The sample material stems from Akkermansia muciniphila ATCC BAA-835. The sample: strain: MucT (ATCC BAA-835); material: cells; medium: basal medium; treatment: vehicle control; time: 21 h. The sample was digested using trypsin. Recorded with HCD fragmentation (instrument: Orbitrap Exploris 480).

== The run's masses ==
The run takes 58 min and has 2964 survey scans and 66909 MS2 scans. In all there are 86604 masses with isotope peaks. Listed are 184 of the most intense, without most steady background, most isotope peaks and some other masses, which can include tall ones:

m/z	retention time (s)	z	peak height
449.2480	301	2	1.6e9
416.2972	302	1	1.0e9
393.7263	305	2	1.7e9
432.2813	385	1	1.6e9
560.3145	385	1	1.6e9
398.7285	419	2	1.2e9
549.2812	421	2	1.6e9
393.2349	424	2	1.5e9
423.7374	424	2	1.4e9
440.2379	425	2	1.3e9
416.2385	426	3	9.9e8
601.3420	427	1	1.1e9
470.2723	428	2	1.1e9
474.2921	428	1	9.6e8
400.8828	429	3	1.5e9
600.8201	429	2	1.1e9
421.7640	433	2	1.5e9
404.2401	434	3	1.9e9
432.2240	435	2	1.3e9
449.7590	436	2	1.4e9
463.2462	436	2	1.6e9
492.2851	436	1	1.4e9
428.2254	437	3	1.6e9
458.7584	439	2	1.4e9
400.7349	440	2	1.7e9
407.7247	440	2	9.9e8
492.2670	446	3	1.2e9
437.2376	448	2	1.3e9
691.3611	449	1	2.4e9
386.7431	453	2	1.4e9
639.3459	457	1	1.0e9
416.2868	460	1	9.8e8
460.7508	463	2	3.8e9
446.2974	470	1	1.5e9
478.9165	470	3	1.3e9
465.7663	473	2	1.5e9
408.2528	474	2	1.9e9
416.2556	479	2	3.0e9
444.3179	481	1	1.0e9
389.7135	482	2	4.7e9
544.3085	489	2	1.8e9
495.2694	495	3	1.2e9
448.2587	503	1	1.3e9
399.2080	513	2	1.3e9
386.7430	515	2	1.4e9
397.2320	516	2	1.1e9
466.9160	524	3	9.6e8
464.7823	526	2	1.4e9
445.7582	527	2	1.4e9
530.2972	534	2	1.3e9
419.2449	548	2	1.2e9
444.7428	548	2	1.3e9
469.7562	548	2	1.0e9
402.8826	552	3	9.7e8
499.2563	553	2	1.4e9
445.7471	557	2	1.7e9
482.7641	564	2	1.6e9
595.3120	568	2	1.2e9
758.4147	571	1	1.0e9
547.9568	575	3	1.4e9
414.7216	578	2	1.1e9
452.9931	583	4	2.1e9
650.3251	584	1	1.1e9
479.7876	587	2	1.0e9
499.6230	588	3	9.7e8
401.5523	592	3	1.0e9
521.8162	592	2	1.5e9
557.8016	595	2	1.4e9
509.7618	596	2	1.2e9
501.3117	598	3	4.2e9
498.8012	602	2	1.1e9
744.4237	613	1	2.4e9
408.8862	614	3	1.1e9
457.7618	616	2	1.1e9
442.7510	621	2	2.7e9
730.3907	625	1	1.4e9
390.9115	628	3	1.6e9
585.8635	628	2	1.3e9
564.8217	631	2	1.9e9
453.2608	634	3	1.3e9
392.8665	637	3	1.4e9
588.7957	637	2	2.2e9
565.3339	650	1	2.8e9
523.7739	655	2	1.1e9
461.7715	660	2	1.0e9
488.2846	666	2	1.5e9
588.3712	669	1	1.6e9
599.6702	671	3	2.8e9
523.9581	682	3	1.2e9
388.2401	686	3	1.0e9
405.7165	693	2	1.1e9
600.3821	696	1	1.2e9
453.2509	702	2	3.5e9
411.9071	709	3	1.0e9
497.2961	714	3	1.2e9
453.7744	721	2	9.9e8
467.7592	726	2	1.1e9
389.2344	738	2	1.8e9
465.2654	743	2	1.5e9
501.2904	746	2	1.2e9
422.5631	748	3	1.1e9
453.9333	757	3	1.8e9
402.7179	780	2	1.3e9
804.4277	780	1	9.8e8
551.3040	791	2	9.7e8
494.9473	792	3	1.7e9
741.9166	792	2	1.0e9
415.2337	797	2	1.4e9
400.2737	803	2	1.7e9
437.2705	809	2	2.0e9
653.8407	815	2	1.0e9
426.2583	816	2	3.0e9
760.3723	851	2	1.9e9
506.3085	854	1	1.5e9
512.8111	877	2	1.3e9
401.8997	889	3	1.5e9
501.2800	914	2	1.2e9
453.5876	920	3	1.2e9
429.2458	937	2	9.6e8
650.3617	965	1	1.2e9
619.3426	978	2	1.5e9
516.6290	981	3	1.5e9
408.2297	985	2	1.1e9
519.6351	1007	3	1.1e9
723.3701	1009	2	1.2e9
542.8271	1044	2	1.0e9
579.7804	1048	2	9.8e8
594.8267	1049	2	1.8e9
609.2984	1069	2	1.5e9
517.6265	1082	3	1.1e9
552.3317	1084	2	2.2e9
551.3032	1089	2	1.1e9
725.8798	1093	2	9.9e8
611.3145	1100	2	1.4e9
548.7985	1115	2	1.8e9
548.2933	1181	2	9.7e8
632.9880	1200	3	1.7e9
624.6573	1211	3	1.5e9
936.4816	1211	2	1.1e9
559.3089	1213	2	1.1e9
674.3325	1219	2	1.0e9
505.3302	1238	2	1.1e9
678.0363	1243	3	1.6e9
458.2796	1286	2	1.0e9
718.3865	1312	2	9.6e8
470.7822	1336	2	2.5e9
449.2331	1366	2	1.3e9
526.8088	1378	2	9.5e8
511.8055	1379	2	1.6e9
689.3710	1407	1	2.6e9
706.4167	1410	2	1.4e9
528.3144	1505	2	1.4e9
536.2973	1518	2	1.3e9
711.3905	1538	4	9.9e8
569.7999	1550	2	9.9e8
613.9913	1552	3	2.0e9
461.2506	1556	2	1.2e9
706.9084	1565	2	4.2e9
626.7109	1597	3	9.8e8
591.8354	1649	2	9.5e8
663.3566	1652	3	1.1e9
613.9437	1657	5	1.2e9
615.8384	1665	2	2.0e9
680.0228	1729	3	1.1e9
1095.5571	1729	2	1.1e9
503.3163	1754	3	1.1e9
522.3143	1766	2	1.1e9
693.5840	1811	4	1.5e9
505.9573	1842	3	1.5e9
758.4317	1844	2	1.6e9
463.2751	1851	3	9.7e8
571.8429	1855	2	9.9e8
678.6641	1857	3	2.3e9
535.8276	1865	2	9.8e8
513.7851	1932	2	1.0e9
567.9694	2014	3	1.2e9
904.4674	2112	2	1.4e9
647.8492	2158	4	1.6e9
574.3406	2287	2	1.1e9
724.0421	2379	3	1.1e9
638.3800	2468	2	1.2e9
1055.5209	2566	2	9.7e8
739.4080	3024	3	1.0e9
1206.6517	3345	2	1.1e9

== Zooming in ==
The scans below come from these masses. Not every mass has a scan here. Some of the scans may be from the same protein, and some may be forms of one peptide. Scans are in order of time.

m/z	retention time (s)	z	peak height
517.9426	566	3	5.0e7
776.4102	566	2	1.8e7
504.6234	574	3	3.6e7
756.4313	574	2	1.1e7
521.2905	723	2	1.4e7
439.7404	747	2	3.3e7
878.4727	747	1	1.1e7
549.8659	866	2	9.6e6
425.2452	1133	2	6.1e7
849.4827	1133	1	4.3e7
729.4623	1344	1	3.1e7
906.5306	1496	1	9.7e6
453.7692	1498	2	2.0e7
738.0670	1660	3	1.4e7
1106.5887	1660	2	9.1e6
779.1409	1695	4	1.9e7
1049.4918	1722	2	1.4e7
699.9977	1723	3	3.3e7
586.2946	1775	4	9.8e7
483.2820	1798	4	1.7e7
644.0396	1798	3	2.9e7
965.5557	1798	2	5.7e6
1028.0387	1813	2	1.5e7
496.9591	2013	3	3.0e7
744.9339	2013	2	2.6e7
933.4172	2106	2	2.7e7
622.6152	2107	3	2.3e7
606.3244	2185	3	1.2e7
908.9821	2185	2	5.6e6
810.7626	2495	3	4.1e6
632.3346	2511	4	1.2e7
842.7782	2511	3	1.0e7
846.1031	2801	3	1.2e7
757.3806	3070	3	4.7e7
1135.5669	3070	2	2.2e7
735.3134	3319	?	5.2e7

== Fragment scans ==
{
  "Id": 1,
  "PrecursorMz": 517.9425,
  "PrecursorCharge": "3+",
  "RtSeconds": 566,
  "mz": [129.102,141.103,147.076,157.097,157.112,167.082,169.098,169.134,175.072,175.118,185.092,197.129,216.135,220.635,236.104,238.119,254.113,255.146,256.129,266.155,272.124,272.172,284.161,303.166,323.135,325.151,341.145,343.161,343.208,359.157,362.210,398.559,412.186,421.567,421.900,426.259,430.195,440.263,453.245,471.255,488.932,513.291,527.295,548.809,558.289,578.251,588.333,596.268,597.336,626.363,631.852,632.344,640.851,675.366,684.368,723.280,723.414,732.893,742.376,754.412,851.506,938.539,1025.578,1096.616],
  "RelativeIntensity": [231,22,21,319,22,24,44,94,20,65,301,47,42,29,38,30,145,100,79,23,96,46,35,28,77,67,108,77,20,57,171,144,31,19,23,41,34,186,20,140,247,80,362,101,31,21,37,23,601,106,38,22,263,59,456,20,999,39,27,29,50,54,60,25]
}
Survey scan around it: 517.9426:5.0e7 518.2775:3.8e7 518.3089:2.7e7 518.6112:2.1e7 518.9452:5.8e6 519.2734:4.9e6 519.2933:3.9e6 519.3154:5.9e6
Proposed sequence: SPSSPASSKPVSPPAR
Match probability: 0.95
From: Thioredoxin domain-containing protein (Amuc_1635, B2UM11)
Interpreted peaks: 175.118 = y1; 343.208 = y3; 440.263 = y4; 220.635 = y4^2; 527.295 = y5; 626.363 = y6; 723.414 = y7; 362.210 = y7^2; 851.506 = y8; 426.259 = y8^2; 938.539 = y9; 1025.578 = y10; 513.291 = y10^2; 1096.616 = y11; 548.809 = y11^2; 597.336 = y12^2; 640.851 = y13^2; 684.368 = y14^2; 732.893 = y15^2; 488.932 = y15^3; 185.092 = b2; 272.124 = b3; 359.157 = b4; 255.146 = y5-H2O^2; 588.333 = y12-H2O^2; 631.852 = y13-H2O^2; 632.344 = y13-NH3^2; 675.366 = y14-H2O^2; 167.082 = b2-H2O; 254.113 = b3-H2O; 341.145 = b4-H2O; 596.268 = b7-H2O; 157.097 = a2; 141.103 = int PA-CO; 147.076 = int SS-CO; 169.098 = int PA; 169.134 = int PV-CO; 175.072 = int SS; 197.129 = int PV; 216.135 = int SK; 238.119 = int SPA-H2O; 256.129 = int SPA; 284.161 = int PVS; 303.166 = int SSK; 343.161 = int SSPA; 471.255 = int PASSK

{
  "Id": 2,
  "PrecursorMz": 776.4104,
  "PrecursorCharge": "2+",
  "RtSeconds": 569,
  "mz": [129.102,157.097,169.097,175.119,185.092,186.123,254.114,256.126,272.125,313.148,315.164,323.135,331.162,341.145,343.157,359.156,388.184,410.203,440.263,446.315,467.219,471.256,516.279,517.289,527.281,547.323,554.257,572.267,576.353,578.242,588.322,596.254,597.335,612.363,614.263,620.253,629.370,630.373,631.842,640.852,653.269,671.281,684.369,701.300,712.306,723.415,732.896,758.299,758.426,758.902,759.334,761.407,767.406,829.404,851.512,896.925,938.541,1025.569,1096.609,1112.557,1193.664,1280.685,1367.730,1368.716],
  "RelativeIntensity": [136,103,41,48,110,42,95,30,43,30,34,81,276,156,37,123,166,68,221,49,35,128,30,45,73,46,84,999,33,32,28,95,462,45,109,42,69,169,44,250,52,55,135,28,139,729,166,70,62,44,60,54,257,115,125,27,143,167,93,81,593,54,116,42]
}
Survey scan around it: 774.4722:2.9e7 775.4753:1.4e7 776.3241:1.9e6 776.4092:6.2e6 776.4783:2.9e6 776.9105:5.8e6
The same neutral mass as scan 1, in a different charge state and at about the same time. The peaks in common include that scan's y8, y9, y10, y11, y12^2, y13^2, y14^2 and y15^2.
Proposed sequence: SPSSPASSKPVSPPAR
Match probability: 0.99
From: Thioredoxin domain-containing protein (Amuc_1635, B2UM11)
Interpreted peaks: 175.119 = y1; 440.263 = y4; 723.415 = y7; 851.512 = y8; 938.541 = y9; 1025.569 = y10; 1096.609 = y11; 1193.664 = y12; 597.335 = y12^2; 1280.685 = y13; 640.852 = y13^2; 1367.730 = y14; 684.369 = y14^2; 732.896 = y15^2; 185.092 = b2; 272.125 = b3; 359.156 = b4; 829.404 = b9; 1112.557 = b12; 631.842 = y13-H2O^2; 254.114 = b3-H2O; 341.145 = b4-H2O; 157.097 = a2; 331.162 = a4; 767.406 = precursor-H2O^2; 169.097 = int PA; 471.256 = int PASSK

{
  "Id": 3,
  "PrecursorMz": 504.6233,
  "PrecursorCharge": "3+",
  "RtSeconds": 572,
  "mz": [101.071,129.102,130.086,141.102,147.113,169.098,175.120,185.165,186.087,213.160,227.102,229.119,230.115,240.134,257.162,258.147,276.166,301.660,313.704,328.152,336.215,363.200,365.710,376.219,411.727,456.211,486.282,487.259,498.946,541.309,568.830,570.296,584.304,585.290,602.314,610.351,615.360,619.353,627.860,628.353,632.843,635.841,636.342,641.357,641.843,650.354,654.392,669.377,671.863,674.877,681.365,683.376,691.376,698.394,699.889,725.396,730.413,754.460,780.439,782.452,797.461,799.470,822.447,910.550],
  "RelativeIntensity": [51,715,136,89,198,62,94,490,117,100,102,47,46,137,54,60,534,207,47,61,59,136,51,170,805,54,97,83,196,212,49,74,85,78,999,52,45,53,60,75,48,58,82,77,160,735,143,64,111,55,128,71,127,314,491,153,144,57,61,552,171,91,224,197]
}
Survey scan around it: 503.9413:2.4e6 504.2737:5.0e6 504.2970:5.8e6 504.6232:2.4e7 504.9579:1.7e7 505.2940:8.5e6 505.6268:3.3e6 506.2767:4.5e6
Proposed sequence: LVGRDLQKPETQK
Match probability: 0.99
From: Thioredoxin domain-containing protein (Amuc_1635, B2UM11)
Interpreted peaks: 147.113 = y1; 376.219 = y3; 602.314 = y5; 301.660 = y5^2; 730.413 = y6; 365.710 = y6^2; 486.282 = y8^2; 650.354 = y11^2; 699.889 = y12^2; 213.160 = b2; 541.309 = b5; 654.392 = b6; 782.452 = b7; 910.550 = b8; 568.830 = b10^2; 619.353 = b11^2; 683.376 = b12^2; 129.102 = y1-H2O; 130.086 = y1-NH3; 257.162 = y2-H2O; 258.147 = y2-NH3; 584.304 = y5-H2O; 585.290 = y5-NH3; 641.357 = y11-H2O^2; 641.843 = y11-NH3^2; 691.376 = y12-NH3^2; 610.351 = b11-H2O^2; 185.165 = a2; 754.460 = a7; 498.946 = precursor-NH3^3; 227.102 = int PE; 229.119 = int DL; 230.115 = int TQ; 328.152 = int PET; 456.211 = int PETQ; 101.071 = Imm-Q

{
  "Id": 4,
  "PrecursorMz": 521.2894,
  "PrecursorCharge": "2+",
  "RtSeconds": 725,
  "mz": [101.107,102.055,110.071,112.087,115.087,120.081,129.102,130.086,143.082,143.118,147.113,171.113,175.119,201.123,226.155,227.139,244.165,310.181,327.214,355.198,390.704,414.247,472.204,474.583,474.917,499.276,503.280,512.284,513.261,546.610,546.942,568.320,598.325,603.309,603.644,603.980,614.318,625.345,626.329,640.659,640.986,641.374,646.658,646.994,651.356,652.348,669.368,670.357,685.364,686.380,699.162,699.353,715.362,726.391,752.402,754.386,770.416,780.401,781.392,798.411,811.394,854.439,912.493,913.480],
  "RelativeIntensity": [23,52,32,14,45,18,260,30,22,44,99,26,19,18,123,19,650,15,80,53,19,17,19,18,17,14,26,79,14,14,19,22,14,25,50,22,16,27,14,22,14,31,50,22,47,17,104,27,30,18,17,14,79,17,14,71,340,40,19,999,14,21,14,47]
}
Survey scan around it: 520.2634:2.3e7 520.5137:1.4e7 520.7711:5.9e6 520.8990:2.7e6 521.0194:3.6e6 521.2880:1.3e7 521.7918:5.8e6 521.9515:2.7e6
Proposed sequence: unknown

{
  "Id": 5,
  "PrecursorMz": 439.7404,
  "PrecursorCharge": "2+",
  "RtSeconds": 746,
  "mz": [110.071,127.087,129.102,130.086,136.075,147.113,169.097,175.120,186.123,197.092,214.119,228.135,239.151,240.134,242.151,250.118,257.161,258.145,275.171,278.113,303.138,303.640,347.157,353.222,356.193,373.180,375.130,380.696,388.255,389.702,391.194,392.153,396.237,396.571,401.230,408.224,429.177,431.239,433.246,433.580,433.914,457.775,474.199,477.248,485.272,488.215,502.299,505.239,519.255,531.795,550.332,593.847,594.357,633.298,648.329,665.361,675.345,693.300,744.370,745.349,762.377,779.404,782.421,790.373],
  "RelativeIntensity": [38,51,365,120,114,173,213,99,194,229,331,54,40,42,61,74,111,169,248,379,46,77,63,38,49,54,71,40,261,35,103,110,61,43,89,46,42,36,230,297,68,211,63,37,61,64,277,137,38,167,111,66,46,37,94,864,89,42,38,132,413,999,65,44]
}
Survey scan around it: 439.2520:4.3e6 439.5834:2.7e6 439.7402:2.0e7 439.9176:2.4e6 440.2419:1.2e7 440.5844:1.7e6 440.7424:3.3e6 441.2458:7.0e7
Proposed sequence: VNYNLQK
Match probability: 0.99
From: Lipoprotein (Amuc_1486, B2UL35)
Interpreted peaks: 147.113 = y1; 275.171 = y2; 388.255 = y3; 502.299 = y4; 665.361 = y5; 779.404 = y6; 214.119 = b2; 129.102 = y1-H2O; 130.086 = y1-NH3; 257.161 = y2-H2O; 258.145 = y2-NH3; 485.272 = y4-NH3; 648.329 = y5-NH3; 762.377 = y6-NH3; 197.092 = b2-NH3; 474.199 = b4-NH3; 186.123 = a2; 228.135 = int NL; 242.151 = int LQ; 250.118 = int NY-CO; 278.113 = int NY; 356.193 = int NLQ; 391.194 = int YNL; 392.153 = int NYN; 505.239 = int NYNL; 519.255 = int YNLQ; 136.075 = Imm-Y

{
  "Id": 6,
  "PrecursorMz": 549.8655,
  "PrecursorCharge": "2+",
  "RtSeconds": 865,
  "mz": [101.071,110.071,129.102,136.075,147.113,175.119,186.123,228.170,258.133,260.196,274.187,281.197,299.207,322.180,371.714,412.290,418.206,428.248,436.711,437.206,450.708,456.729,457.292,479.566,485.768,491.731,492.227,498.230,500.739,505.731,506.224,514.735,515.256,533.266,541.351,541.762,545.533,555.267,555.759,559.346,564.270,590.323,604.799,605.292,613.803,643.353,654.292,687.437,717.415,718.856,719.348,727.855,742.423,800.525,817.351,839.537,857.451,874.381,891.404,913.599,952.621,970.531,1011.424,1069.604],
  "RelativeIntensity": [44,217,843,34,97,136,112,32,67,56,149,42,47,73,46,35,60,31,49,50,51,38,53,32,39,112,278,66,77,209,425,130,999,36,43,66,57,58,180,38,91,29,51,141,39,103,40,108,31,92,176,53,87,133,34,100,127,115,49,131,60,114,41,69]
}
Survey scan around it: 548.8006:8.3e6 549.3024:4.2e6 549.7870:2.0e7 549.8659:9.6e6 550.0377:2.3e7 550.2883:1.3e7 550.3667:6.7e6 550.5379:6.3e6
Proposed sequence: GKLLKDAIIK
Match probability: 0.90
From: Thioredoxin domain-containing protein (Amuc_1635, B2UM11)
Interpreted peaks: 147.113 = y1; 260.196 = y2; 559.346 = y5; 687.437 = y6; 800.525 = y7; 913.599 = y8; 186.123 = b2; 299.207 = b3; 412.290 = b4; 839.537 = b8; 952.621 = b9; 129.102 = y1-H2O; 281.197 = b3-H2O; 541.351 = precursor-NH3^2
Likely interfering peptide: QSGGRGQYGHVVIDVKPNER, charge 4, m/z 549.79; its peaks: 175.119 = y1; 418.206 = y3; 515.256 = y4; 643.353 = y5; 742.423 = y6; 857.451 = y7; 891.404 = b9; 970.531 = y8; 1069.604 = y9

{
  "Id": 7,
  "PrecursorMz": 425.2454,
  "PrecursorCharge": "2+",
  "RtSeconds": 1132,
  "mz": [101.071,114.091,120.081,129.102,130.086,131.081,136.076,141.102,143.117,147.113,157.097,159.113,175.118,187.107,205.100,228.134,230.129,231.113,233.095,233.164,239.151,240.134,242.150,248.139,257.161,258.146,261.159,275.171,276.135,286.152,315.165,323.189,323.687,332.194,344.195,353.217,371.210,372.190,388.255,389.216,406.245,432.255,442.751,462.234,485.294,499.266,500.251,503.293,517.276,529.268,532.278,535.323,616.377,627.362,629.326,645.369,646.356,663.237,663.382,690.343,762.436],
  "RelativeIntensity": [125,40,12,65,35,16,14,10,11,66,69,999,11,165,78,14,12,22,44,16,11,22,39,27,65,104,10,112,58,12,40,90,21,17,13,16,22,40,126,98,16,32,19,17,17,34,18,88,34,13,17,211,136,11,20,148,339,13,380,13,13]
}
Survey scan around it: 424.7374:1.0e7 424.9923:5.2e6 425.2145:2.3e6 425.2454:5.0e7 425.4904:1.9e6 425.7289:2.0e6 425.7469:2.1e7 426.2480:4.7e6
Proposed sequence: SVQFLQK
Match probability: 0.99
From: Thioredoxin domain-containing protein (Amuc_1635, B2UM11)
Interpreted peaks: 147.113 = y1; 275.171 = y2; 388.255 = y3; 535.323 = y4; 663.382 = y5; 332.194 = y5^2; 187.107 = b2; 315.165 = b3; 462.234 = b4; 129.102 = y1-H2O; 130.086 = y1-NH3; 257.161 = y2-H2O; 258.146 = y2-NH3; 646.356 = y5-NH3; 159.113 = a2; 228.134 = int VQ; 233.164 = int FL-CO; 242.150 = int LQ; 248.139 = int QF-CO; 261.159 = int FL; 276.135 = int QF; 389.216 = int QFL; 517.276 = int QFLQ; 101.071 = Imm-Q; 120.081 = Imm-F

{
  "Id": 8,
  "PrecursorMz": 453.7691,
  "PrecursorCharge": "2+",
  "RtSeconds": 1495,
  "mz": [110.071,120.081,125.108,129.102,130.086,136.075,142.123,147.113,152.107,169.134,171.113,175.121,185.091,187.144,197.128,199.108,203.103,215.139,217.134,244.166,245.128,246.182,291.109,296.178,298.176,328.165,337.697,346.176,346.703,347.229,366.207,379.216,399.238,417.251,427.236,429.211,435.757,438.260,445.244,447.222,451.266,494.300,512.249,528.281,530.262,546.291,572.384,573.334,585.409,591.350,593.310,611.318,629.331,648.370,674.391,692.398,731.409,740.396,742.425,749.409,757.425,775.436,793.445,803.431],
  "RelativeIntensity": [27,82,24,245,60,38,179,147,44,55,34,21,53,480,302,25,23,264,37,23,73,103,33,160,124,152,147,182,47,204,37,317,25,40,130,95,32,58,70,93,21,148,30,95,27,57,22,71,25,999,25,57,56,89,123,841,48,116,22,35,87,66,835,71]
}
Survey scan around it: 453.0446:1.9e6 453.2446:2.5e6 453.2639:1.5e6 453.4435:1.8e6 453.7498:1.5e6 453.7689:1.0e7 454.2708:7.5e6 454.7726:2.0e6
Proposed sequence: ITTPFTVK
Match probability: 0.99
From: Lipoprotein (Amuc_1486, B2UL35)
Interpreted peaks: 147.113 = y1; 246.182 = y2; 347.229 = y3; 494.300 = y4; 591.350 = y5; 296.178 = y5^2; 692.398 = y6; 346.703 = y6^2; 793.445 = y7; 215.139 = b2; 129.102 = y1-H2O; 130.086 = y1-NH3; 573.334 = y5-H2O; 674.391 = y6-H2O; 337.697 = y6-H2O^2; 775.436 = y7-H2O; 197.128 = b2-H2O; 298.176 = b3-H2O; 187.144 = a2; 171.113 = int TP-CO; 185.091 = int TT-H2O; 199.108 = int TP; 203.103 = int TT; 217.134 = int PF-CO; 245.128 = int PF; 328.165 = int TPF-H2O; 346.176 = int TPF; 445.244 = int PFTV; 447.222 = int TTPF; 120.081 = Imm-F

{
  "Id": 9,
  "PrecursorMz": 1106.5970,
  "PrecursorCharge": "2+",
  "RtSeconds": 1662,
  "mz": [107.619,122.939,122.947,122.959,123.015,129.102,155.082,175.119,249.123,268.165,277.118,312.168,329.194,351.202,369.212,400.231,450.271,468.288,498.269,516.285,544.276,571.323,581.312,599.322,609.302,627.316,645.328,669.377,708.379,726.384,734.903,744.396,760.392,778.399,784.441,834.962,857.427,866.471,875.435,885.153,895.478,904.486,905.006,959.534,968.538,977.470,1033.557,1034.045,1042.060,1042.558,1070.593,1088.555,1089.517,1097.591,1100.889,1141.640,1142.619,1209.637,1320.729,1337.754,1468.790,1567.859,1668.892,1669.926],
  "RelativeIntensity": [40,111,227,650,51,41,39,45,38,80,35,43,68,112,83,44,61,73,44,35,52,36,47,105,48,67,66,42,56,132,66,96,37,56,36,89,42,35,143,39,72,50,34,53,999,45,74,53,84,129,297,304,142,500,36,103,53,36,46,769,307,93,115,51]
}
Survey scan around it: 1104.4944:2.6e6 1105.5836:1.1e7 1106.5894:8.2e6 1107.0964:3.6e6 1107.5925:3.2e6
Proposed sequence: EFPGLTVMPVAPGKRENIEK
Match probability: 0.90
From: Thioredoxin domain-containing protein (Amuc_1635, B2UM11)
Interpreted peaks: 1070.593 = y9; 1141.640 = y10; 571.323 = y10^2; 1337.754 = y12; 669.377 = y12^2; 1468.790 = y13; 734.903 = y13^2; 1567.859 = y14; 784.441 = y14^2; 1668.892 = y15; 834.962 = y15^2; 968.538 = y18^2; 1042.060 = y19^2; 277.118 = b2; 544.276 = b5; 645.328 = b6; 744.396 = b7; 875.435 = b8; 1033.557 = b19^2; 129.102 = y1-H2O; 1320.729 = y12-NH3; 959.534 = y18-H2O^2; 627.316 = b6-H2O; 726.384 = b7-H2O; 857.427 = b8-H2O; 249.123 = a2; 516.285 = a5; 1097.591 = precursor-H2O^2; 155.082 = int PG; 268.165 = int PGL; 369.212 = int PGLT; 599.322 = int PGLTVM; 1042.558 = y19^2 isotope

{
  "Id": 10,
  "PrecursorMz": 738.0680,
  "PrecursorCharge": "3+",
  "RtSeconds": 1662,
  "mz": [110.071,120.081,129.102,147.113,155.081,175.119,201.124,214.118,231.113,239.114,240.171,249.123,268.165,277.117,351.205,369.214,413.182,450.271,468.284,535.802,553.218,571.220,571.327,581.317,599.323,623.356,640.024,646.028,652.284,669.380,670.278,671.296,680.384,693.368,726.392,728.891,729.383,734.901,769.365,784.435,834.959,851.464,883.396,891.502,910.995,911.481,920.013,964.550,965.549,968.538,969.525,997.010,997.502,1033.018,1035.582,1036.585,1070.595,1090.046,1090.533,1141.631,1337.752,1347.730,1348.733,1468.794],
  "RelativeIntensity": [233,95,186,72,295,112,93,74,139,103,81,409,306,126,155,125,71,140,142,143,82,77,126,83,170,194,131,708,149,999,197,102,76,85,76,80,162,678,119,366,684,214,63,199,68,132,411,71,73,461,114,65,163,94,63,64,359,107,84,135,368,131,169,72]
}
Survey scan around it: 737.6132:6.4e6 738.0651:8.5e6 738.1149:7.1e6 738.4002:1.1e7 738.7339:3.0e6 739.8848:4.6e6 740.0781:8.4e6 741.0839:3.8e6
Same neutral mass as scan 9, at another charge and at about the same time. Shared peaks include scan 9's y10, y12, y12^2, y13, y13^2, y14^2, y15^2 and y18^2.
Proposed sequence: EFPGLTVMPVAPGKRENIEK
Match probability: 0.99
From: Thioredoxin domain-containing protein (Amuc_1635, B2UM11)
Interpreted peaks: 147.113 = y1; 1070.595 = y9; 535.802 = y9^2; 1141.631 = y10; 1337.752 = y12; 669.380 = y12^2; 1468.794 = y13; 734.901 = y13^2; 784.435 = y14^2; 834.959 = y15^2; 891.502 = y16^2; 920.013 = y17^2; 968.538 = y18^2; 646.028 = y18^3; 277.117 = b2; 129.102 = y1-H2O; 413.182 = b4-H2O; 249.123 = a2; 155.081 = int PG; 201.124 = int TV; 268.165 = int PGL; 369.214 = int PGLT; 468.284 = int PGLTV; 599.323 = int PGLTVM; 120.081 = Imm-F

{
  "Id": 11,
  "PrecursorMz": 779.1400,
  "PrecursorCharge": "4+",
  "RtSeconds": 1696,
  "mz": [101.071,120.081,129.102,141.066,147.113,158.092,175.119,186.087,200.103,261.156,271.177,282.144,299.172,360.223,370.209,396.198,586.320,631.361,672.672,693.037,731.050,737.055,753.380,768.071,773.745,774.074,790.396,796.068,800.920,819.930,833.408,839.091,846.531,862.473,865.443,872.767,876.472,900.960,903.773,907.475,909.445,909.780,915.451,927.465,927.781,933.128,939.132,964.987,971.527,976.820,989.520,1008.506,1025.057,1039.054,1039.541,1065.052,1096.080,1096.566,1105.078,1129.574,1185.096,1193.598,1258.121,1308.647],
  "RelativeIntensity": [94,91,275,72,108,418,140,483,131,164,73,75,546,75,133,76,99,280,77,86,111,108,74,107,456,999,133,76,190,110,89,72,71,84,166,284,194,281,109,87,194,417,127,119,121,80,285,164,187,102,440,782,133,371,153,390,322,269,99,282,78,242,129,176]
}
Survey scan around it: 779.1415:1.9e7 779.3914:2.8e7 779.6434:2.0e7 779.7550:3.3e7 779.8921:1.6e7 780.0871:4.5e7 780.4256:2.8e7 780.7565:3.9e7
Proposed sequence: NALAQTEQEISQAESHDARVNYNLQKR
Match probability: 0.99
From: Lipoprotein (Amuc_1486, B2UL35)
Interpreted peaks: 175.119 = y1; 631.361 = y10^2; 800.920 = y13^2; 865.443 = y14^2; 900.960 = y15^2; 964.987 = y16^2; 1008.506 = y17^2; 672.672 = y17^3; 1065.052 = y18^2; 1129.574 = y19^2; 753.380 = y19^3; 1193.598 = y20^2; 796.068 = y20^3; 1258.121 = y21^2; 1308.647 = y22^2; 872.767 = y22^3; 915.451 = y23^3; 939.132 = y24^3; 976.820 = y25^3; 186.087 = b2; 299.172 = b3; 370.209 = b4; 1185.096 = y20-NH3^2; 282.144 = b3-NH3; 158.092 = a2; 271.177 = a3; 200.103 = int AQ; 101.071 = Imm-Q

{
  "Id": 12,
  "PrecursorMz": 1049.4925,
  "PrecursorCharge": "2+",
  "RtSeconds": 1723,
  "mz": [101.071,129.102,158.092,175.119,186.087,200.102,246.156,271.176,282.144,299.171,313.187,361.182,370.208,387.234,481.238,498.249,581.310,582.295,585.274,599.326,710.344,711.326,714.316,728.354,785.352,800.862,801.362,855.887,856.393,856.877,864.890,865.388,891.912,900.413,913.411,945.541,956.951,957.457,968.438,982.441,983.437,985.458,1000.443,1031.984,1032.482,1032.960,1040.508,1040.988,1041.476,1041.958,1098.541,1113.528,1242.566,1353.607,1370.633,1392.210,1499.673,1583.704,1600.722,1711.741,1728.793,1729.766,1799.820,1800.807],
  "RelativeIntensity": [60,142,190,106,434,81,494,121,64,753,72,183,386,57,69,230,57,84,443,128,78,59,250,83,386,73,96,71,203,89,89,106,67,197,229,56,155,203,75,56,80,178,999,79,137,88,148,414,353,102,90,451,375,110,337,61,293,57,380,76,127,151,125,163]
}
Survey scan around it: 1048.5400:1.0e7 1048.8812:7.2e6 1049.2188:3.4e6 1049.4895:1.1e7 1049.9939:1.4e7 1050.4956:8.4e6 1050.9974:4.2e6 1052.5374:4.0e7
Compared with scan 11, the neutral mass is about 1015.56 Da lighter. Shared peaks include that scan's b2, b3, b4 and y1. Shifted by that mass, divided by the ion's charge: scan 11's y22^2 to 800.862 (y14^2 here).
Proposed sequence: NALAQTEQEISQAESHDAR
Match probability: 0.99
From: Lipoprotein (Amuc_1486, B2UL35)
Interpreted peaks: 175.119 = y1; 246.156 = y2; 361.182 = y3; 585.274 = y5; 714.316 = y6; 785.352 = y7; 913.411 = y8; 1000.443 = y9; 1113.528 = y10; 1242.566 = y11; 1370.633 = y12; 1499.673 = y13; 800.862 = y14^2; 864.890 = y15^2; 1799.820 = y16; 900.413 = y16^2; 956.951 = y17^2; 186.087 = b2; 299.171 = b3; 370.208 = b4; 728.354 = b7; 985.458 = b9; 1098.541 = b10; 982.441 = y9-H2O; 1353.607 = y12-NH3; 1711.741 = y15-NH3; 855.887 = y15-H2O^2; 282.144 = b3-NH3; 481.238 = b5-NH3; 581.310 = b6-H2O; 710.344 = b7-H2O; 711.326 = b7-NH3; 968.438 = b9-NH3; 1583.704 = b15-NH3; 158.092 = a2; 271.176 = a3; 957.457 = a9; 1040.988 = precursor-NH3^2; 200.102 = int AQ; 313.187 = int LAQ; 101.071 = Imm-Q; 801.362 = y14^2 isotope; 865.388 = y15^2 isotope

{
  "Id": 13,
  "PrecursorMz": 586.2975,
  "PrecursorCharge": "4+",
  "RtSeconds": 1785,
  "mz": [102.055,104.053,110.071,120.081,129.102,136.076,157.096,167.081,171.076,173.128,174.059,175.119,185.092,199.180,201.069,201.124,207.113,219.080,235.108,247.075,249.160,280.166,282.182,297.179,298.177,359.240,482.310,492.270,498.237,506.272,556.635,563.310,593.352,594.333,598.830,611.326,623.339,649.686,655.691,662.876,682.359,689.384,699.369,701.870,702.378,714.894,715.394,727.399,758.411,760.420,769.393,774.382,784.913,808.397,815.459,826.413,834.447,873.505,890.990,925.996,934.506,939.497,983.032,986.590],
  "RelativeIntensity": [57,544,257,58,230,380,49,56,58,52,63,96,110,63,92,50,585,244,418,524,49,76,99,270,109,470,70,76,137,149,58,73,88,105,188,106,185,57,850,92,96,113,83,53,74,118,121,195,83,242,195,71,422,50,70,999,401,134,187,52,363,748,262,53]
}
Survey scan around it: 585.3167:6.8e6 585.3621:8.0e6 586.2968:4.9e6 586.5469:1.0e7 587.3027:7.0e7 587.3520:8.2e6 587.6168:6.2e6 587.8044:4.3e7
Proposed sequence: MDMPSLVDEKAAAFKDYRVR
Match probability: 0.99
From: Thioredoxin domain-containing protein (Amuc_1635, B2UM11)
Interpreted peaks: 175.119 = y1; 593.352 = y4; 297.179 = y4^2; 492.270 = y7^2; 563.310 = y9^2; 598.830 = y10^2; 662.876 = y11^2; 727.399 = y12^2; 784.913 = y13^2; 834.447 = y14^2; 556.635 = y14^3; 890.990 = y15^2; 594.333 = y15^3; 934.506 = y16^2; 623.339 = y16^3; 983.032 = y17^2; 655.691 = y17^3; 699.369 = y18^3; 247.075 = b2; 925.996 = y16-NH3^2; 219.080 = a2; 157.096 = int PS-CO; 167.081 = int PS-H2O; 173.128 = int SL-CO; 185.092 = int PS; 201.124 = int SL; 280.166 = int PSL-H2O; 298.177 = int PSL; 102.055 = Imm-E; 104.053 = Imm-M; 120.081 = Imm-F; 136.076 = Imm-Y
Likely interfering peptide: VSLLAADGVSLK, charge 2, m/z 586.85; its peaks: 689.384 = y7; 760.420 = y8; 873.505 = y9; 986.590 = y10

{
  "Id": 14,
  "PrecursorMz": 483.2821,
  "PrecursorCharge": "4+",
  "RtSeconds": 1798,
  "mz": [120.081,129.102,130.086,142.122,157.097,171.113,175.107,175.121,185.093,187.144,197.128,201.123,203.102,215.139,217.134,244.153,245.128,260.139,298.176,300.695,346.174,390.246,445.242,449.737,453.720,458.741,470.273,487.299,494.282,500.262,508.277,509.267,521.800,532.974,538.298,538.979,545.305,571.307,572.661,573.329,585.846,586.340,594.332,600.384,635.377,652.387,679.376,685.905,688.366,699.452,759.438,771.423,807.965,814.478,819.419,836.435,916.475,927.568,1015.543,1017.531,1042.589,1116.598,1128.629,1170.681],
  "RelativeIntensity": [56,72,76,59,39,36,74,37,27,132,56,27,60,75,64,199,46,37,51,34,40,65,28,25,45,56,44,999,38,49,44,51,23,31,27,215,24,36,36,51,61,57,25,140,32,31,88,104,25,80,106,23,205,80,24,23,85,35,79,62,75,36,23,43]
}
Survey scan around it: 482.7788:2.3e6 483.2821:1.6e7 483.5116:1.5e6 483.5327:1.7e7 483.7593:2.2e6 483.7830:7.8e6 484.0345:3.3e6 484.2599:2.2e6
Relative to scan 8, this peptide measures about 1023.58 Da heavier. The peaks in common include that scan's b2. Shifted by that mass, divided by the ion's charge: scan 8's y1 to 1170.681 (y10 here), y5^2 to 807.965 (y14^2 here).
Proposed sequence: ITTPFTVKDIDVLPSKR
Match probability: 0.99
From: Lipoprotein (Amuc_1486, B2UL35)
Interpreted peaks: 175.121 = y1; 390.246 = y3; 487.299 = y4; 244.153 = y4^2; 600.384 = y5; 300.695 = y5^2; 699.452 = y6; 814.478 = y7; 927.568 = y8; 1042.589 = y9; 521.800 = y9^2; 1170.681 = y10; 585.846 = y10^2; 635.377 = y11^2; 685.905 = y12^2; 759.438 = y13^2; 807.965 = y14^2; 538.979 = y14^3; 572.661 = y15^3; 215.139 = b2; 470.273 = y4-NH3; 197.128 = b2-H2O; 298.176 = b3-H2O; 187.144 = a2; 157.097 = int PS-CO; 175.107 = int TT-CO; 185.093 = int PS; 201.123 = int TV; 203.102 = int TT; 217.134 = int PF-CO; 245.128 = int PF; 346.174 = int TPF; 445.242 = int PFTV; 688.366 = int PFTVKD; 120.081 = Imm-F

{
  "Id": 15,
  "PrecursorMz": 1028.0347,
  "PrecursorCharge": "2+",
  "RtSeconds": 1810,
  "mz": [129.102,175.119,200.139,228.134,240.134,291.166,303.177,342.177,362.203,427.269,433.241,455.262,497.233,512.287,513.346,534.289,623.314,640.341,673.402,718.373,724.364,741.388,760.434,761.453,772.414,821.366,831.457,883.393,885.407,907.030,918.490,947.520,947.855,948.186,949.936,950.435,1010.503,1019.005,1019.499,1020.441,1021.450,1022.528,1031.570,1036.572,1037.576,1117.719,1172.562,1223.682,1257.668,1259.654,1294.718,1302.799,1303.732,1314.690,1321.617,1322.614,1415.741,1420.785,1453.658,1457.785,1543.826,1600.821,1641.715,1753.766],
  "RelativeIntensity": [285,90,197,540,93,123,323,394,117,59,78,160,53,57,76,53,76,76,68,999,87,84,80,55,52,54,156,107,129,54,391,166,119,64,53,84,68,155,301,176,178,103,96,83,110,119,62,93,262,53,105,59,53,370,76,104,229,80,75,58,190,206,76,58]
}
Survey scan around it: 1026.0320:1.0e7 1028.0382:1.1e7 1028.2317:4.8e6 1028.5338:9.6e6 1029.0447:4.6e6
Proposed sequence: NLNIGQTGPEISLPSTAASGK
Match probability: 0.90
From: Thioredoxin domain-containing protein (Amuc_1635, B2UM11)
Interpreted peaks: 291.166 = y3; 362.203 = y4; 433.241 = y5; 534.289 = y6; 718.373 = y8; 831.457 = y9; 918.490 = y10; 1031.570 = y11; 1257.668 = y13; 1314.690 = y14; 1415.741 = y15; 1600.821 = y17; 228.134 = b2; 342.177 = b3; 455.262 = b4; 512.287 = b5; 640.341 = b6; 741.388 = b7; 129.102 = y1-H2O; 623.314 = b6-NH3; 724.364 = b7-NH3; 200.139 = a2; 427.269 = a4

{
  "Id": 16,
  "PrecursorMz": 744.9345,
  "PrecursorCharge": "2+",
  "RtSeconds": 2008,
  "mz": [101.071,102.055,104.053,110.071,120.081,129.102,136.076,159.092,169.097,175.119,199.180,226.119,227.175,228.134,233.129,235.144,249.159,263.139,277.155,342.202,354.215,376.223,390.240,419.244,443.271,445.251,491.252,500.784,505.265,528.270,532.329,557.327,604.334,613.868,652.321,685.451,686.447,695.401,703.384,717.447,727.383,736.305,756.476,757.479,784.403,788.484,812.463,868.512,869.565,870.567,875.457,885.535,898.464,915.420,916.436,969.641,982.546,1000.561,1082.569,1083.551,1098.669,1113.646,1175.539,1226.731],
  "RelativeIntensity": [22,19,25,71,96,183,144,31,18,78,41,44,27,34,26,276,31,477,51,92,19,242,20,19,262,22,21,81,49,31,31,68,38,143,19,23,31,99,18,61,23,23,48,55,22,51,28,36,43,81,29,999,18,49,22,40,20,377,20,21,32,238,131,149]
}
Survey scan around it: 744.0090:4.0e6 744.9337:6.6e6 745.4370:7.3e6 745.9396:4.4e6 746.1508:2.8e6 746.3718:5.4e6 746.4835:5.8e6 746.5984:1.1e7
Proposed sequence: VYLLDPAGKILMR
Match probability: 0.99
From: Thioredoxin domain-containing protein (Amuc_1635, B2UM11)
Interpreted peaks: 175.119 = y1; 419.244 = y3; 532.329 = y4; 717.447 = y6; 788.484 = y7; 885.535 = y8; 443.271 = y8^2; 1000.561 = y9; 500.784 = y9^2; 1113.646 = y10; 557.327 = y10^2; 1226.731 = y11; 613.868 = y11^2; 695.401 = y12^2; 263.139 = b2; 376.223 = b3; 604.334 = b5; 868.512 = y8-NH3; 982.546 = y9-H2O; 235.144 = a2; 169.097 = int PA; 199.180 = int LL-CO; 226.119 = int PAG; 227.175 = int LL; 249.159 = int YL-CO; 277.155 = int YL; 342.202 = int LLD; 354.215 = int PAGK; 390.240 = int YLL; 505.265 = int YLLD; 104.053 = Imm-M; 136.076 = Imm-Y

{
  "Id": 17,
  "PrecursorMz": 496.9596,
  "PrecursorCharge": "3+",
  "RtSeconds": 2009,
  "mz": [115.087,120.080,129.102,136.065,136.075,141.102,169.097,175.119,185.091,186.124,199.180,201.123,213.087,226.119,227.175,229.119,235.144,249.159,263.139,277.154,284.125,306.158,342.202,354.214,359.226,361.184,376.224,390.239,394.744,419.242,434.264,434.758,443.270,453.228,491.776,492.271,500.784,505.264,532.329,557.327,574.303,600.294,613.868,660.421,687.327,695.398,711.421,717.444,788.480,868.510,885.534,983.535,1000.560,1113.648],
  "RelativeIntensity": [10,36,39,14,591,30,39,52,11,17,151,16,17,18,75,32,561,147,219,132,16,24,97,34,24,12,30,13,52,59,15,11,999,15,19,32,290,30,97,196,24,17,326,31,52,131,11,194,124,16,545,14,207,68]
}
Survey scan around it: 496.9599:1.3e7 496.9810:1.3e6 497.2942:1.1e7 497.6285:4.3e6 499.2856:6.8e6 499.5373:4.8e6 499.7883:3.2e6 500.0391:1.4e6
The same neutral mass as scan 16, at another charge and at about the same time. Recurring here: scan 16's y8, y8^2, y9, y9^2, y10, y10^2, y11^2 and y12^2.
Proposed sequence: VYLLDPAGKILMR
Match probability: 0.99
From: Thioredoxin domain-containing protein (Amuc_1635, B2UM11)
Interpreted peaks: 175.119 = y1; 306.158 = y2; 419.242 = y3; 532.329 = y4; 660.421 = y5; 717.444 = y6; 359.226 = y6^2; 788.480 = y7; 394.744 = y7^2; 885.534 = y8; 443.270 = y8^2; 1000.560 = y9; 500.784 = y9^2; 1113.648 = y10; 557.327 = y10^2; 613.868 = y11^2; 695.398 = y12^2; 263.139 = b2; 376.224 = b3; 868.510 = y8-NH3; 434.758 = y8-NH3^2; 983.535 = y9-NH3; 491.776 = y9-H2O^2; 492.271 = y9-NH3^2; 235.144 = a2; 141.102 = int PA-CO; 169.097 = int PA; 185.091 = int DP-CO; 186.124 = int GK; 199.180 = int LL-CO; 201.123 = int LD-CO; 213.087 = int DP; 226.119 = int PAG; 227.175 = int LL; 229.119 = int LD; 249.159 = int YL-CO; 277.154 = int YL; 284.125 = int DPA; 342.202 = int LLD; 354.214 = int PAGK; 390.239 = int YLL; 505.264 = int YLLD; 136.075 = Imm-Y

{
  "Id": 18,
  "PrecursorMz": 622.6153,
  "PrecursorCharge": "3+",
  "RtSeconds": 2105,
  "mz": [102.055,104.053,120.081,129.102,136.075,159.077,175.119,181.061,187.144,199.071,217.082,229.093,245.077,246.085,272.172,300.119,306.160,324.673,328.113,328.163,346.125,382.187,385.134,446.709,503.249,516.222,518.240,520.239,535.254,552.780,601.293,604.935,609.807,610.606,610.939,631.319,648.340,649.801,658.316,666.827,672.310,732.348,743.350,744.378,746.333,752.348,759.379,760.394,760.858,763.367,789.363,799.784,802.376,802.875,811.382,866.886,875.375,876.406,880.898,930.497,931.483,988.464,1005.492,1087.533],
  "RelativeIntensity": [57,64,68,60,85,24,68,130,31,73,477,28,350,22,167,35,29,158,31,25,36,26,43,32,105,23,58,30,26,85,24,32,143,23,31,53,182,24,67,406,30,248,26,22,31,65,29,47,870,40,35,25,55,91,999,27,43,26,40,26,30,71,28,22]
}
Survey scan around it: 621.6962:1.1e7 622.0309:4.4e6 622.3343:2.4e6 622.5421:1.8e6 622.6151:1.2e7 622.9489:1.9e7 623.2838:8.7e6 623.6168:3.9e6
Proposed sequence: DETGMNNVLEDWRMR
Match probability: 0.99
From: Thioredoxin domain-containing protein (Amuc_1635, B2UM11)
Interpreted peaks: 175.119 = y1; 306.160 = y2; 648.340 = y4; 324.673 = y4^2; 763.367 = y5; 382.187 = y5^2; 446.709 = y6^2; 1005.492 = y7; 503.249 = y7^2; 552.780 = y8^2; 609.807 = y9^2; 666.827 = y10^2; 732.348 = y11^2; 760.858 = y12^2; 811.382 = y13^2; 245.077 = b2; 346.125 = b3; 631.319 = y4-NH3; 746.333 = y5-NH3; 875.375 = y6-NH3; 988.464 = y7-NH3; 1087.533 = y8-NH3; 601.293 = y9-NH3^2; 658.316 = y10-NH3^2; 752.348 = y12-NH3^2; 802.376 = y13-H2O^2; 802.875 = y13-NH3^2; 328.113 = b3-H2O; 385.134 = b4-H2O; 217.082 = a2; 159.077 = int TG; 229.093 = int NN; 328.163 = int NNV; 102.055 = Imm-E; 104.053 = Imm-M

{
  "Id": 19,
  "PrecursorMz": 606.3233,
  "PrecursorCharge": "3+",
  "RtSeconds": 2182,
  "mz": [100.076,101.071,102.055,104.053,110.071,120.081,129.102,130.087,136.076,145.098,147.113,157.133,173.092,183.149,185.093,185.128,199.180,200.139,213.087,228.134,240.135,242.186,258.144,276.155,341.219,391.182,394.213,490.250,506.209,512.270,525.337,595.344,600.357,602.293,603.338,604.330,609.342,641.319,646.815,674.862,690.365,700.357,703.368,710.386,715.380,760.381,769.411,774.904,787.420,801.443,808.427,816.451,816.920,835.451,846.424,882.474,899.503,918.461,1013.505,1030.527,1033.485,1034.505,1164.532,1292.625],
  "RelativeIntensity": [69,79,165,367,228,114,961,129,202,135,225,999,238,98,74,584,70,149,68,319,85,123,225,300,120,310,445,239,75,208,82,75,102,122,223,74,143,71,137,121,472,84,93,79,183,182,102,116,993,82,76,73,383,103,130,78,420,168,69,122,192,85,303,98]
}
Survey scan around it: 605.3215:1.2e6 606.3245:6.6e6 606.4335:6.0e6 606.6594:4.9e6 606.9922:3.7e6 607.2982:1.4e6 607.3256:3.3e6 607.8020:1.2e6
Proposed sequence: ALLNLKMDMPSLVDEK
Match probability: 0.99
From: Thioredoxin domain-containing protein (Amuc_1635, B2UM11)
Interpreted peaks: 147.113 = y1; 276.155 = y2; 391.182 = y3; 490.250 = y4; 603.338 = y5; 690.365 = y6; 787.420 = y7; 394.213 = y7^2; 918.461 = y8; 1033.485 = y9; 1164.532 = y10; 1292.625 = y11; 646.815 = y11^2; 760.381 = y13^2; 816.920 = y14^2; 185.128 = b2; 525.337 = b5; 899.503 = b8; 129.102 = y1-H2O; 130.087 = y1-NH3; 258.144 = y2-H2O; 769.411 = y7-H2O; 882.474 = b8-NH3; 1013.505 = b9-NH3; 157.133 = a2; 185.093 = int PS; 200.139 = int LN-CO; 228.134 = int LN; 242.186 = int LK; 341.219 = int LLN; 506.209 = int KMDM; 512.270 = int PSLVD; 641.319 = int PSLVDE; 102.055 = Imm-E; 104.053 = Imm-M

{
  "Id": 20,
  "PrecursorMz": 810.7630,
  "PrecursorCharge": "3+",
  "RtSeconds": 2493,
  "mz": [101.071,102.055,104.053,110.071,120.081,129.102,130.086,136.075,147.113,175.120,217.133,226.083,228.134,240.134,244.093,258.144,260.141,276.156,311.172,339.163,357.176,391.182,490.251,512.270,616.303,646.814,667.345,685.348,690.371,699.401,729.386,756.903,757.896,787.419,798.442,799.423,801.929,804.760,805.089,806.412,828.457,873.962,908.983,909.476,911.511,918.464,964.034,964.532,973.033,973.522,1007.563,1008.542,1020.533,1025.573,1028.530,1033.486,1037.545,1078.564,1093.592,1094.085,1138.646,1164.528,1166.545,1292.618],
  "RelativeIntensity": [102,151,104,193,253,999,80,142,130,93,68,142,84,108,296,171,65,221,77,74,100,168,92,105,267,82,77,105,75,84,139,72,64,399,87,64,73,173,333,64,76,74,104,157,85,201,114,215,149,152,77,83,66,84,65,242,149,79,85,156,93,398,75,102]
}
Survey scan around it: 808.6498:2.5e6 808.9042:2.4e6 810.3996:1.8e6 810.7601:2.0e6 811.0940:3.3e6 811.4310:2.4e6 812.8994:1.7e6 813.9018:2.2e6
Compared with scan 19, this peptide measures about 613.32 Da heavier. Shared peaks include that scan's y4, y6, y7, y8, y9, y10, y11 and y11^2. Shifted by that mass: that scan's b2 to 798.442 (b7 here), b5 to 1138.646 (b10 here).
Proposed sequence: ENIEKALLNLKMDMPSLVDEK
Match probability: 0.99
From: Thioredoxin domain-containing protein (Amuc_1635, B2UM11)
Interpreted peaks: 147.113 = y1; 276.156 = y2; 391.182 = y3; 490.251 = y4; 690.371 = y6; 787.419 = y7; 918.464 = y8; 1033.486 = y9; 1164.528 = y10; 1292.618 = y11; 646.814 = y11^2; 908.983 = y16^2; 973.033 = y17^2; 1037.545 = y18^2; 1094.085 = y19^2; 244.093 = b2; 357.176 = b3; 685.348 = b6; 798.442 = b7; 911.511 = b8; 1025.573 = b9; 1138.646 = b10; 699.401 = b12^2; 756.903 = b13^2; 1020.533 = b18^2; 129.102 = y1-H2O; 130.086 = y1-NH3; 258.144 = y2-H2O; 964.034 = y17-H2O^2; 964.532 = y17-NH3^2; 1028.530 = y18-H2O^2; 226.083 = b2-H2O; 339.163 = b3-H2O; 667.345 = b6-H2O; 1007.563 = b9-H2O; 1008.542 = b9-NH3; 102.055 = a1; 804.760 = precursor-H2O^3; 805.089 = precursor-NH3^3; 228.134 = int NI; 260.141 = int KM; 512.270 = int PSLVD; 104.053 = Imm-M

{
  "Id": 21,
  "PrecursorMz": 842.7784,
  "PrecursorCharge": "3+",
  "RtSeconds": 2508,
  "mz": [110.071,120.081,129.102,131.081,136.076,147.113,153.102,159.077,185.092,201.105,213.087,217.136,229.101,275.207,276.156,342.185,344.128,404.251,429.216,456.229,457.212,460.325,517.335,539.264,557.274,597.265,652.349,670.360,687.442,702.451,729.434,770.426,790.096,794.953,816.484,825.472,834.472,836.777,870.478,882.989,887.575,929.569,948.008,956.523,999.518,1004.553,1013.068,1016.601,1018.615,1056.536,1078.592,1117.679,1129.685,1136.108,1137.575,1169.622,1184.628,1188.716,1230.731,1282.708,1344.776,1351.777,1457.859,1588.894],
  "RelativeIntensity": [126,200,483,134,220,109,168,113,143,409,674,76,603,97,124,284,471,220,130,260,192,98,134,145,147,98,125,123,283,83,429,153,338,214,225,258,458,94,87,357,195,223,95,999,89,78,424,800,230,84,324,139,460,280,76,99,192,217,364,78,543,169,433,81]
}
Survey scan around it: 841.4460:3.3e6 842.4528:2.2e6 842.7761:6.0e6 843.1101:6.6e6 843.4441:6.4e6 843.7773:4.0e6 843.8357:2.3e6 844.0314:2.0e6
Proposed sequence: GTPDMLFDANLYAVMGKLEGKKK
Match probability: 0.99
From: Thioredoxin domain-containing protein (Amuc_1635, B2UM11)
Interpreted peaks: 147.113 = y1; 275.207 = y2; 460.325 = y4; 702.451 = y6; 887.575 = y8; 1018.615 = y9; 1117.679 = y10; 1188.716 = y11; 1351.777 = y12; 825.472 = y15^2; 882.989 = y16^2; 956.523 = y17^2; 1013.068 = y18^2; 1078.592 = y19^2; 1136.108 = y20^2; 1184.628 = y21^2; 159.077 = b2; 129.102 = y1-H2O; 948.008 = y17-NH3^2; 1004.553 = y18-NH3^2; 597.265 = b6-H2O; 131.081 = a2; 836.777 = precursor-H2O^3; 344.128 = int PDM; 457.212 = int PDML; 120.081 = Imm-F; 136.076 = Imm-Y

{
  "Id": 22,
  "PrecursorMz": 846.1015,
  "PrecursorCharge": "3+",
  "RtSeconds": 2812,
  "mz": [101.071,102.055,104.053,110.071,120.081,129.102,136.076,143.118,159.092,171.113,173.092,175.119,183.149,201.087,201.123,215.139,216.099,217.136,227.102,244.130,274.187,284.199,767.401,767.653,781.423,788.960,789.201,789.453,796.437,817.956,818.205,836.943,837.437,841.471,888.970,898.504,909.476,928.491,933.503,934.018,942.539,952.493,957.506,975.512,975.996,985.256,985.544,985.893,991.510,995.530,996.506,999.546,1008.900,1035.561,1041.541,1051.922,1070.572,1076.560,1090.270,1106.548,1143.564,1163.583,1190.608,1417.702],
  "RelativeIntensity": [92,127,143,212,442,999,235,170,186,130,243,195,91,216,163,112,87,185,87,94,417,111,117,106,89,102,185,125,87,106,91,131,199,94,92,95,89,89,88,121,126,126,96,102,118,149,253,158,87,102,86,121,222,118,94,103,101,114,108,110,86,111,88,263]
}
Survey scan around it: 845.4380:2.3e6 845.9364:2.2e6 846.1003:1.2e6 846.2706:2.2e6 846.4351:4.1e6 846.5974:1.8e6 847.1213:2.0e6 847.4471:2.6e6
Proposed sequence: TVLSAAPWTGGGERGTRTTYADLR
Match probability: 0.60
From: RHS repeat protein (AMLFYP55_00270, A0A6N2R7D3), if the peptide is right
Interpreted peaks: 175.119 = y1; 995.530 = y8; 201.123 = b2; 1041.541 = b11; 909.476 = b9-H2O; 102.055 = Imm-E; 136.076 = Imm-Y; 159.092 = Imm-W

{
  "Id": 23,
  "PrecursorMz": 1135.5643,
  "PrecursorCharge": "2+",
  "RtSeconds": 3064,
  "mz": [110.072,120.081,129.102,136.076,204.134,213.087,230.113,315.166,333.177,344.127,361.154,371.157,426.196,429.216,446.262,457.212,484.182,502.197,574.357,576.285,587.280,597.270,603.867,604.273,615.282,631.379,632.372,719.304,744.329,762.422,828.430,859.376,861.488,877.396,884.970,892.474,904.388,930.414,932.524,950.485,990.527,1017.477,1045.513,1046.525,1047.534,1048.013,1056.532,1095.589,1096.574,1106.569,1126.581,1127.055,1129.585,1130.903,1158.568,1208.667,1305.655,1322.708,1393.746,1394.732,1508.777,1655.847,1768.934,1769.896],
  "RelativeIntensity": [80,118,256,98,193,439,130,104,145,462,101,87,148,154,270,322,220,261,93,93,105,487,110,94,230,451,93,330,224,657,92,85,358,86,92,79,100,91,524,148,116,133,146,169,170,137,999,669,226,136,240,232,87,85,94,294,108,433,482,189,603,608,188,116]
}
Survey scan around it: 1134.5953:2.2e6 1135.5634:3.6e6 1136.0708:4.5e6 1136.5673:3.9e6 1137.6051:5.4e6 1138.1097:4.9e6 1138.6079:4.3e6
Against scan 21, the neutral mass is about 256.20 Da lighter. Shifted by that mass: that scan's y6 to 446.262 (y4 here), y8 to 631.379 (y6 here), y9 to 762.422 (y7 here), y10 to 861.488 (y8 here), y11 to 932.524 (y9 here).
Proposed sequence: GTPDMLFDANLYAVMGKLEGK
Match probability: 0.99
From: Thioredoxin domain-containing protein (Amuc_1635, B2UM11)
Interpreted peaks: 204.134 = y2; 333.177 = y3; 446.262 = y4; 574.357 = y5; 631.379 = y6; 762.422 = y7; 861.488 = y8; 932.524 = y9; 1095.589 = y10; 1208.667 = y11; 1322.708 = y12; 1393.746 = y13; 1508.777 = y14; 1655.847 = y15; 828.430 = y15^2; 1768.934 = y16; 884.970 = y16^2; 950.485 = y17^2; 1056.532 = y19^2; 371.157 = b4; 502.197 = b5; 615.282 = b6; 129.102 = y1-H2O; 315.166 = y3-H2O; 1047.534 = y19-H2O^2; 1048.013 = y19-NH3^2; 484.182 = b5-H2O; 597.270 = b6-H2O; 1127.055 = precursor-NH3^2; 213.087 = int PD; 344.127 = int PDM; 457.212 = int PDML; 719.304 = int PDMLFD; 120.081 = Imm-F; 136.076 = Imm-Y

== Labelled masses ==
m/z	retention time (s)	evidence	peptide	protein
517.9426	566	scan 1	SPSSPASSKPVSPPAR	Thioredoxin domain-containing protein (B2UM11)
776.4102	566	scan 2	SPSSPASSKPVSPPAR	Thioredoxin domain-containing protein (B2UM11)
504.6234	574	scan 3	LVGRDLQKPETQK	Thioredoxin domain-containing protein (B2UM11)
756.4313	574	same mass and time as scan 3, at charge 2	LVGRDLQKPETQK	Thioredoxin domain-containing protein (B2UM11)
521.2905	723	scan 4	no label	-
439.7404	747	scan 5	VNYNLQK	Lipoprotein (B2UL35)
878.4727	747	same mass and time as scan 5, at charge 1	VNYNLQK	Lipoprotein (B2UL35)
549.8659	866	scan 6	GKLLKDAIIK	Thioredoxin domain-containing protein (B2UM11)
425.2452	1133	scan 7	SVQFLQK	Thioredoxin domain-containing protein (B2UM11)
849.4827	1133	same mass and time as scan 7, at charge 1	SVQFLQK	Thioredoxin domain-containing protein (B2UM11)
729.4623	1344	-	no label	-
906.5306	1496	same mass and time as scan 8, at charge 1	ITTPFTVK	Lipoprotein (B2UL35)
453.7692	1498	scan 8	ITTPFTVK	Lipoprotein (B2UL35)
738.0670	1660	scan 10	EFPGLTVMPVAPGKRENIEK	Thioredoxin domain-containing protein (B2UM11)
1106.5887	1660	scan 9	EFPGLTVMPVAPGKRENIEK	Thioredoxin domain-containing protein (B2UM11)
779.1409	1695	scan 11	NALAQTEQEISQAESHDARVNYNLQKR	Lipoprotein (B2UL35)
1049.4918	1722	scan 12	NALAQTEQEISQAESHDAR	Lipoprotein (B2UL35)
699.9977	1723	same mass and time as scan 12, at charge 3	NALAQTEQEISQAESHDAR	Lipoprotein (B2UL35)
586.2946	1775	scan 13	MDMPSLVDEKAAAFKDYRVR	Thioredoxin domain-containing protein (B2UM11)
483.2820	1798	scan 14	ITTPFTVKDIDVLPSKR	Lipoprotein (B2UL35)
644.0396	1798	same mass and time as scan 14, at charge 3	ITTPFTVKDIDVLPSKR	Lipoprotein (B2UL35)
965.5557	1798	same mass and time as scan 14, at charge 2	ITTPFTVKDIDVLPSKR	Lipoprotein (B2UL35)
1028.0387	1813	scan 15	NLNIGQTGPEISLPSTAASGK	Thioredoxin domain-containing protein (B2UM11)
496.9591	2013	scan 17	VYLLDPAGKILMR	Thioredoxin domain-containing protein (B2UM11)
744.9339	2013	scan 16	VYLLDPAGKILMR	Thioredoxin domain-containing protein (B2UM11)
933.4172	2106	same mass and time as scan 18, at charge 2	DETGMNNVLEDWRMR	Thioredoxin domain-containing protein (B2UM11)
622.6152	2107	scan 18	DETGMNNVLEDWRMR	Thioredoxin domain-containing protein (B2UM11)
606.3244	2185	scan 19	ALLNLKMDMPSLVDEK	Thioredoxin domain-containing protein (B2UM11)
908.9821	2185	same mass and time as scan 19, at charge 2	ALLNLKMDMPSLVDEK	Thioredoxin domain-containing protein (B2UM11)
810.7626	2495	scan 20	ENIEKALLNLKMDMPSLVDEK	Thioredoxin domain-containing protein (B2UM11)
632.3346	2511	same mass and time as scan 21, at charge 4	GTPDMLFDANLYAVMGKLEGKKK	Thioredoxin domain-containing protein (B2UM11)
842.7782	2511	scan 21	GTPDMLFDANLYAVMGKLEGKKK	Thioredoxin domain-containing protein (B2UM11)
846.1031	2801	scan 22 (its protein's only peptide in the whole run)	TVLSAAPWTGGGERGTRTTYADLR (uncertain)	RHS repeat protein (A0A6N2R7D3), if the peptide is right (rests on one peptide)
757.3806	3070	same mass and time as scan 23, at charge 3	GTPDMLFDANLYAVMGKLEGK	Thioredoxin domain-containing protein (B2UM11)
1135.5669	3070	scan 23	GTPDMLFDANLYAVMGKLEGK	Thioredoxin domain-containing protein (B2UM11)
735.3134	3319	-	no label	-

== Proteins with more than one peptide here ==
- Scans 1, 2, 3, 6, 7, 9, 10, 13, 15, 16, 17, 18, 19, 20, 21 and 23: 13 peptides of Thioredoxin domain-containing protein (Amuc_1635, B2UM11). These scans cover residues 21-35, 72-84, 193-202, 226-246, 268-274, 281-326, 331-366 and 374-389 of its 432 residues.
- Scans 5, 8, 11, 12 and 14: 5 peptides of Lipoprotein (Amuc_1486, B2UL35). These scans cover residues 56-82 and 89-105 of its 153 residues.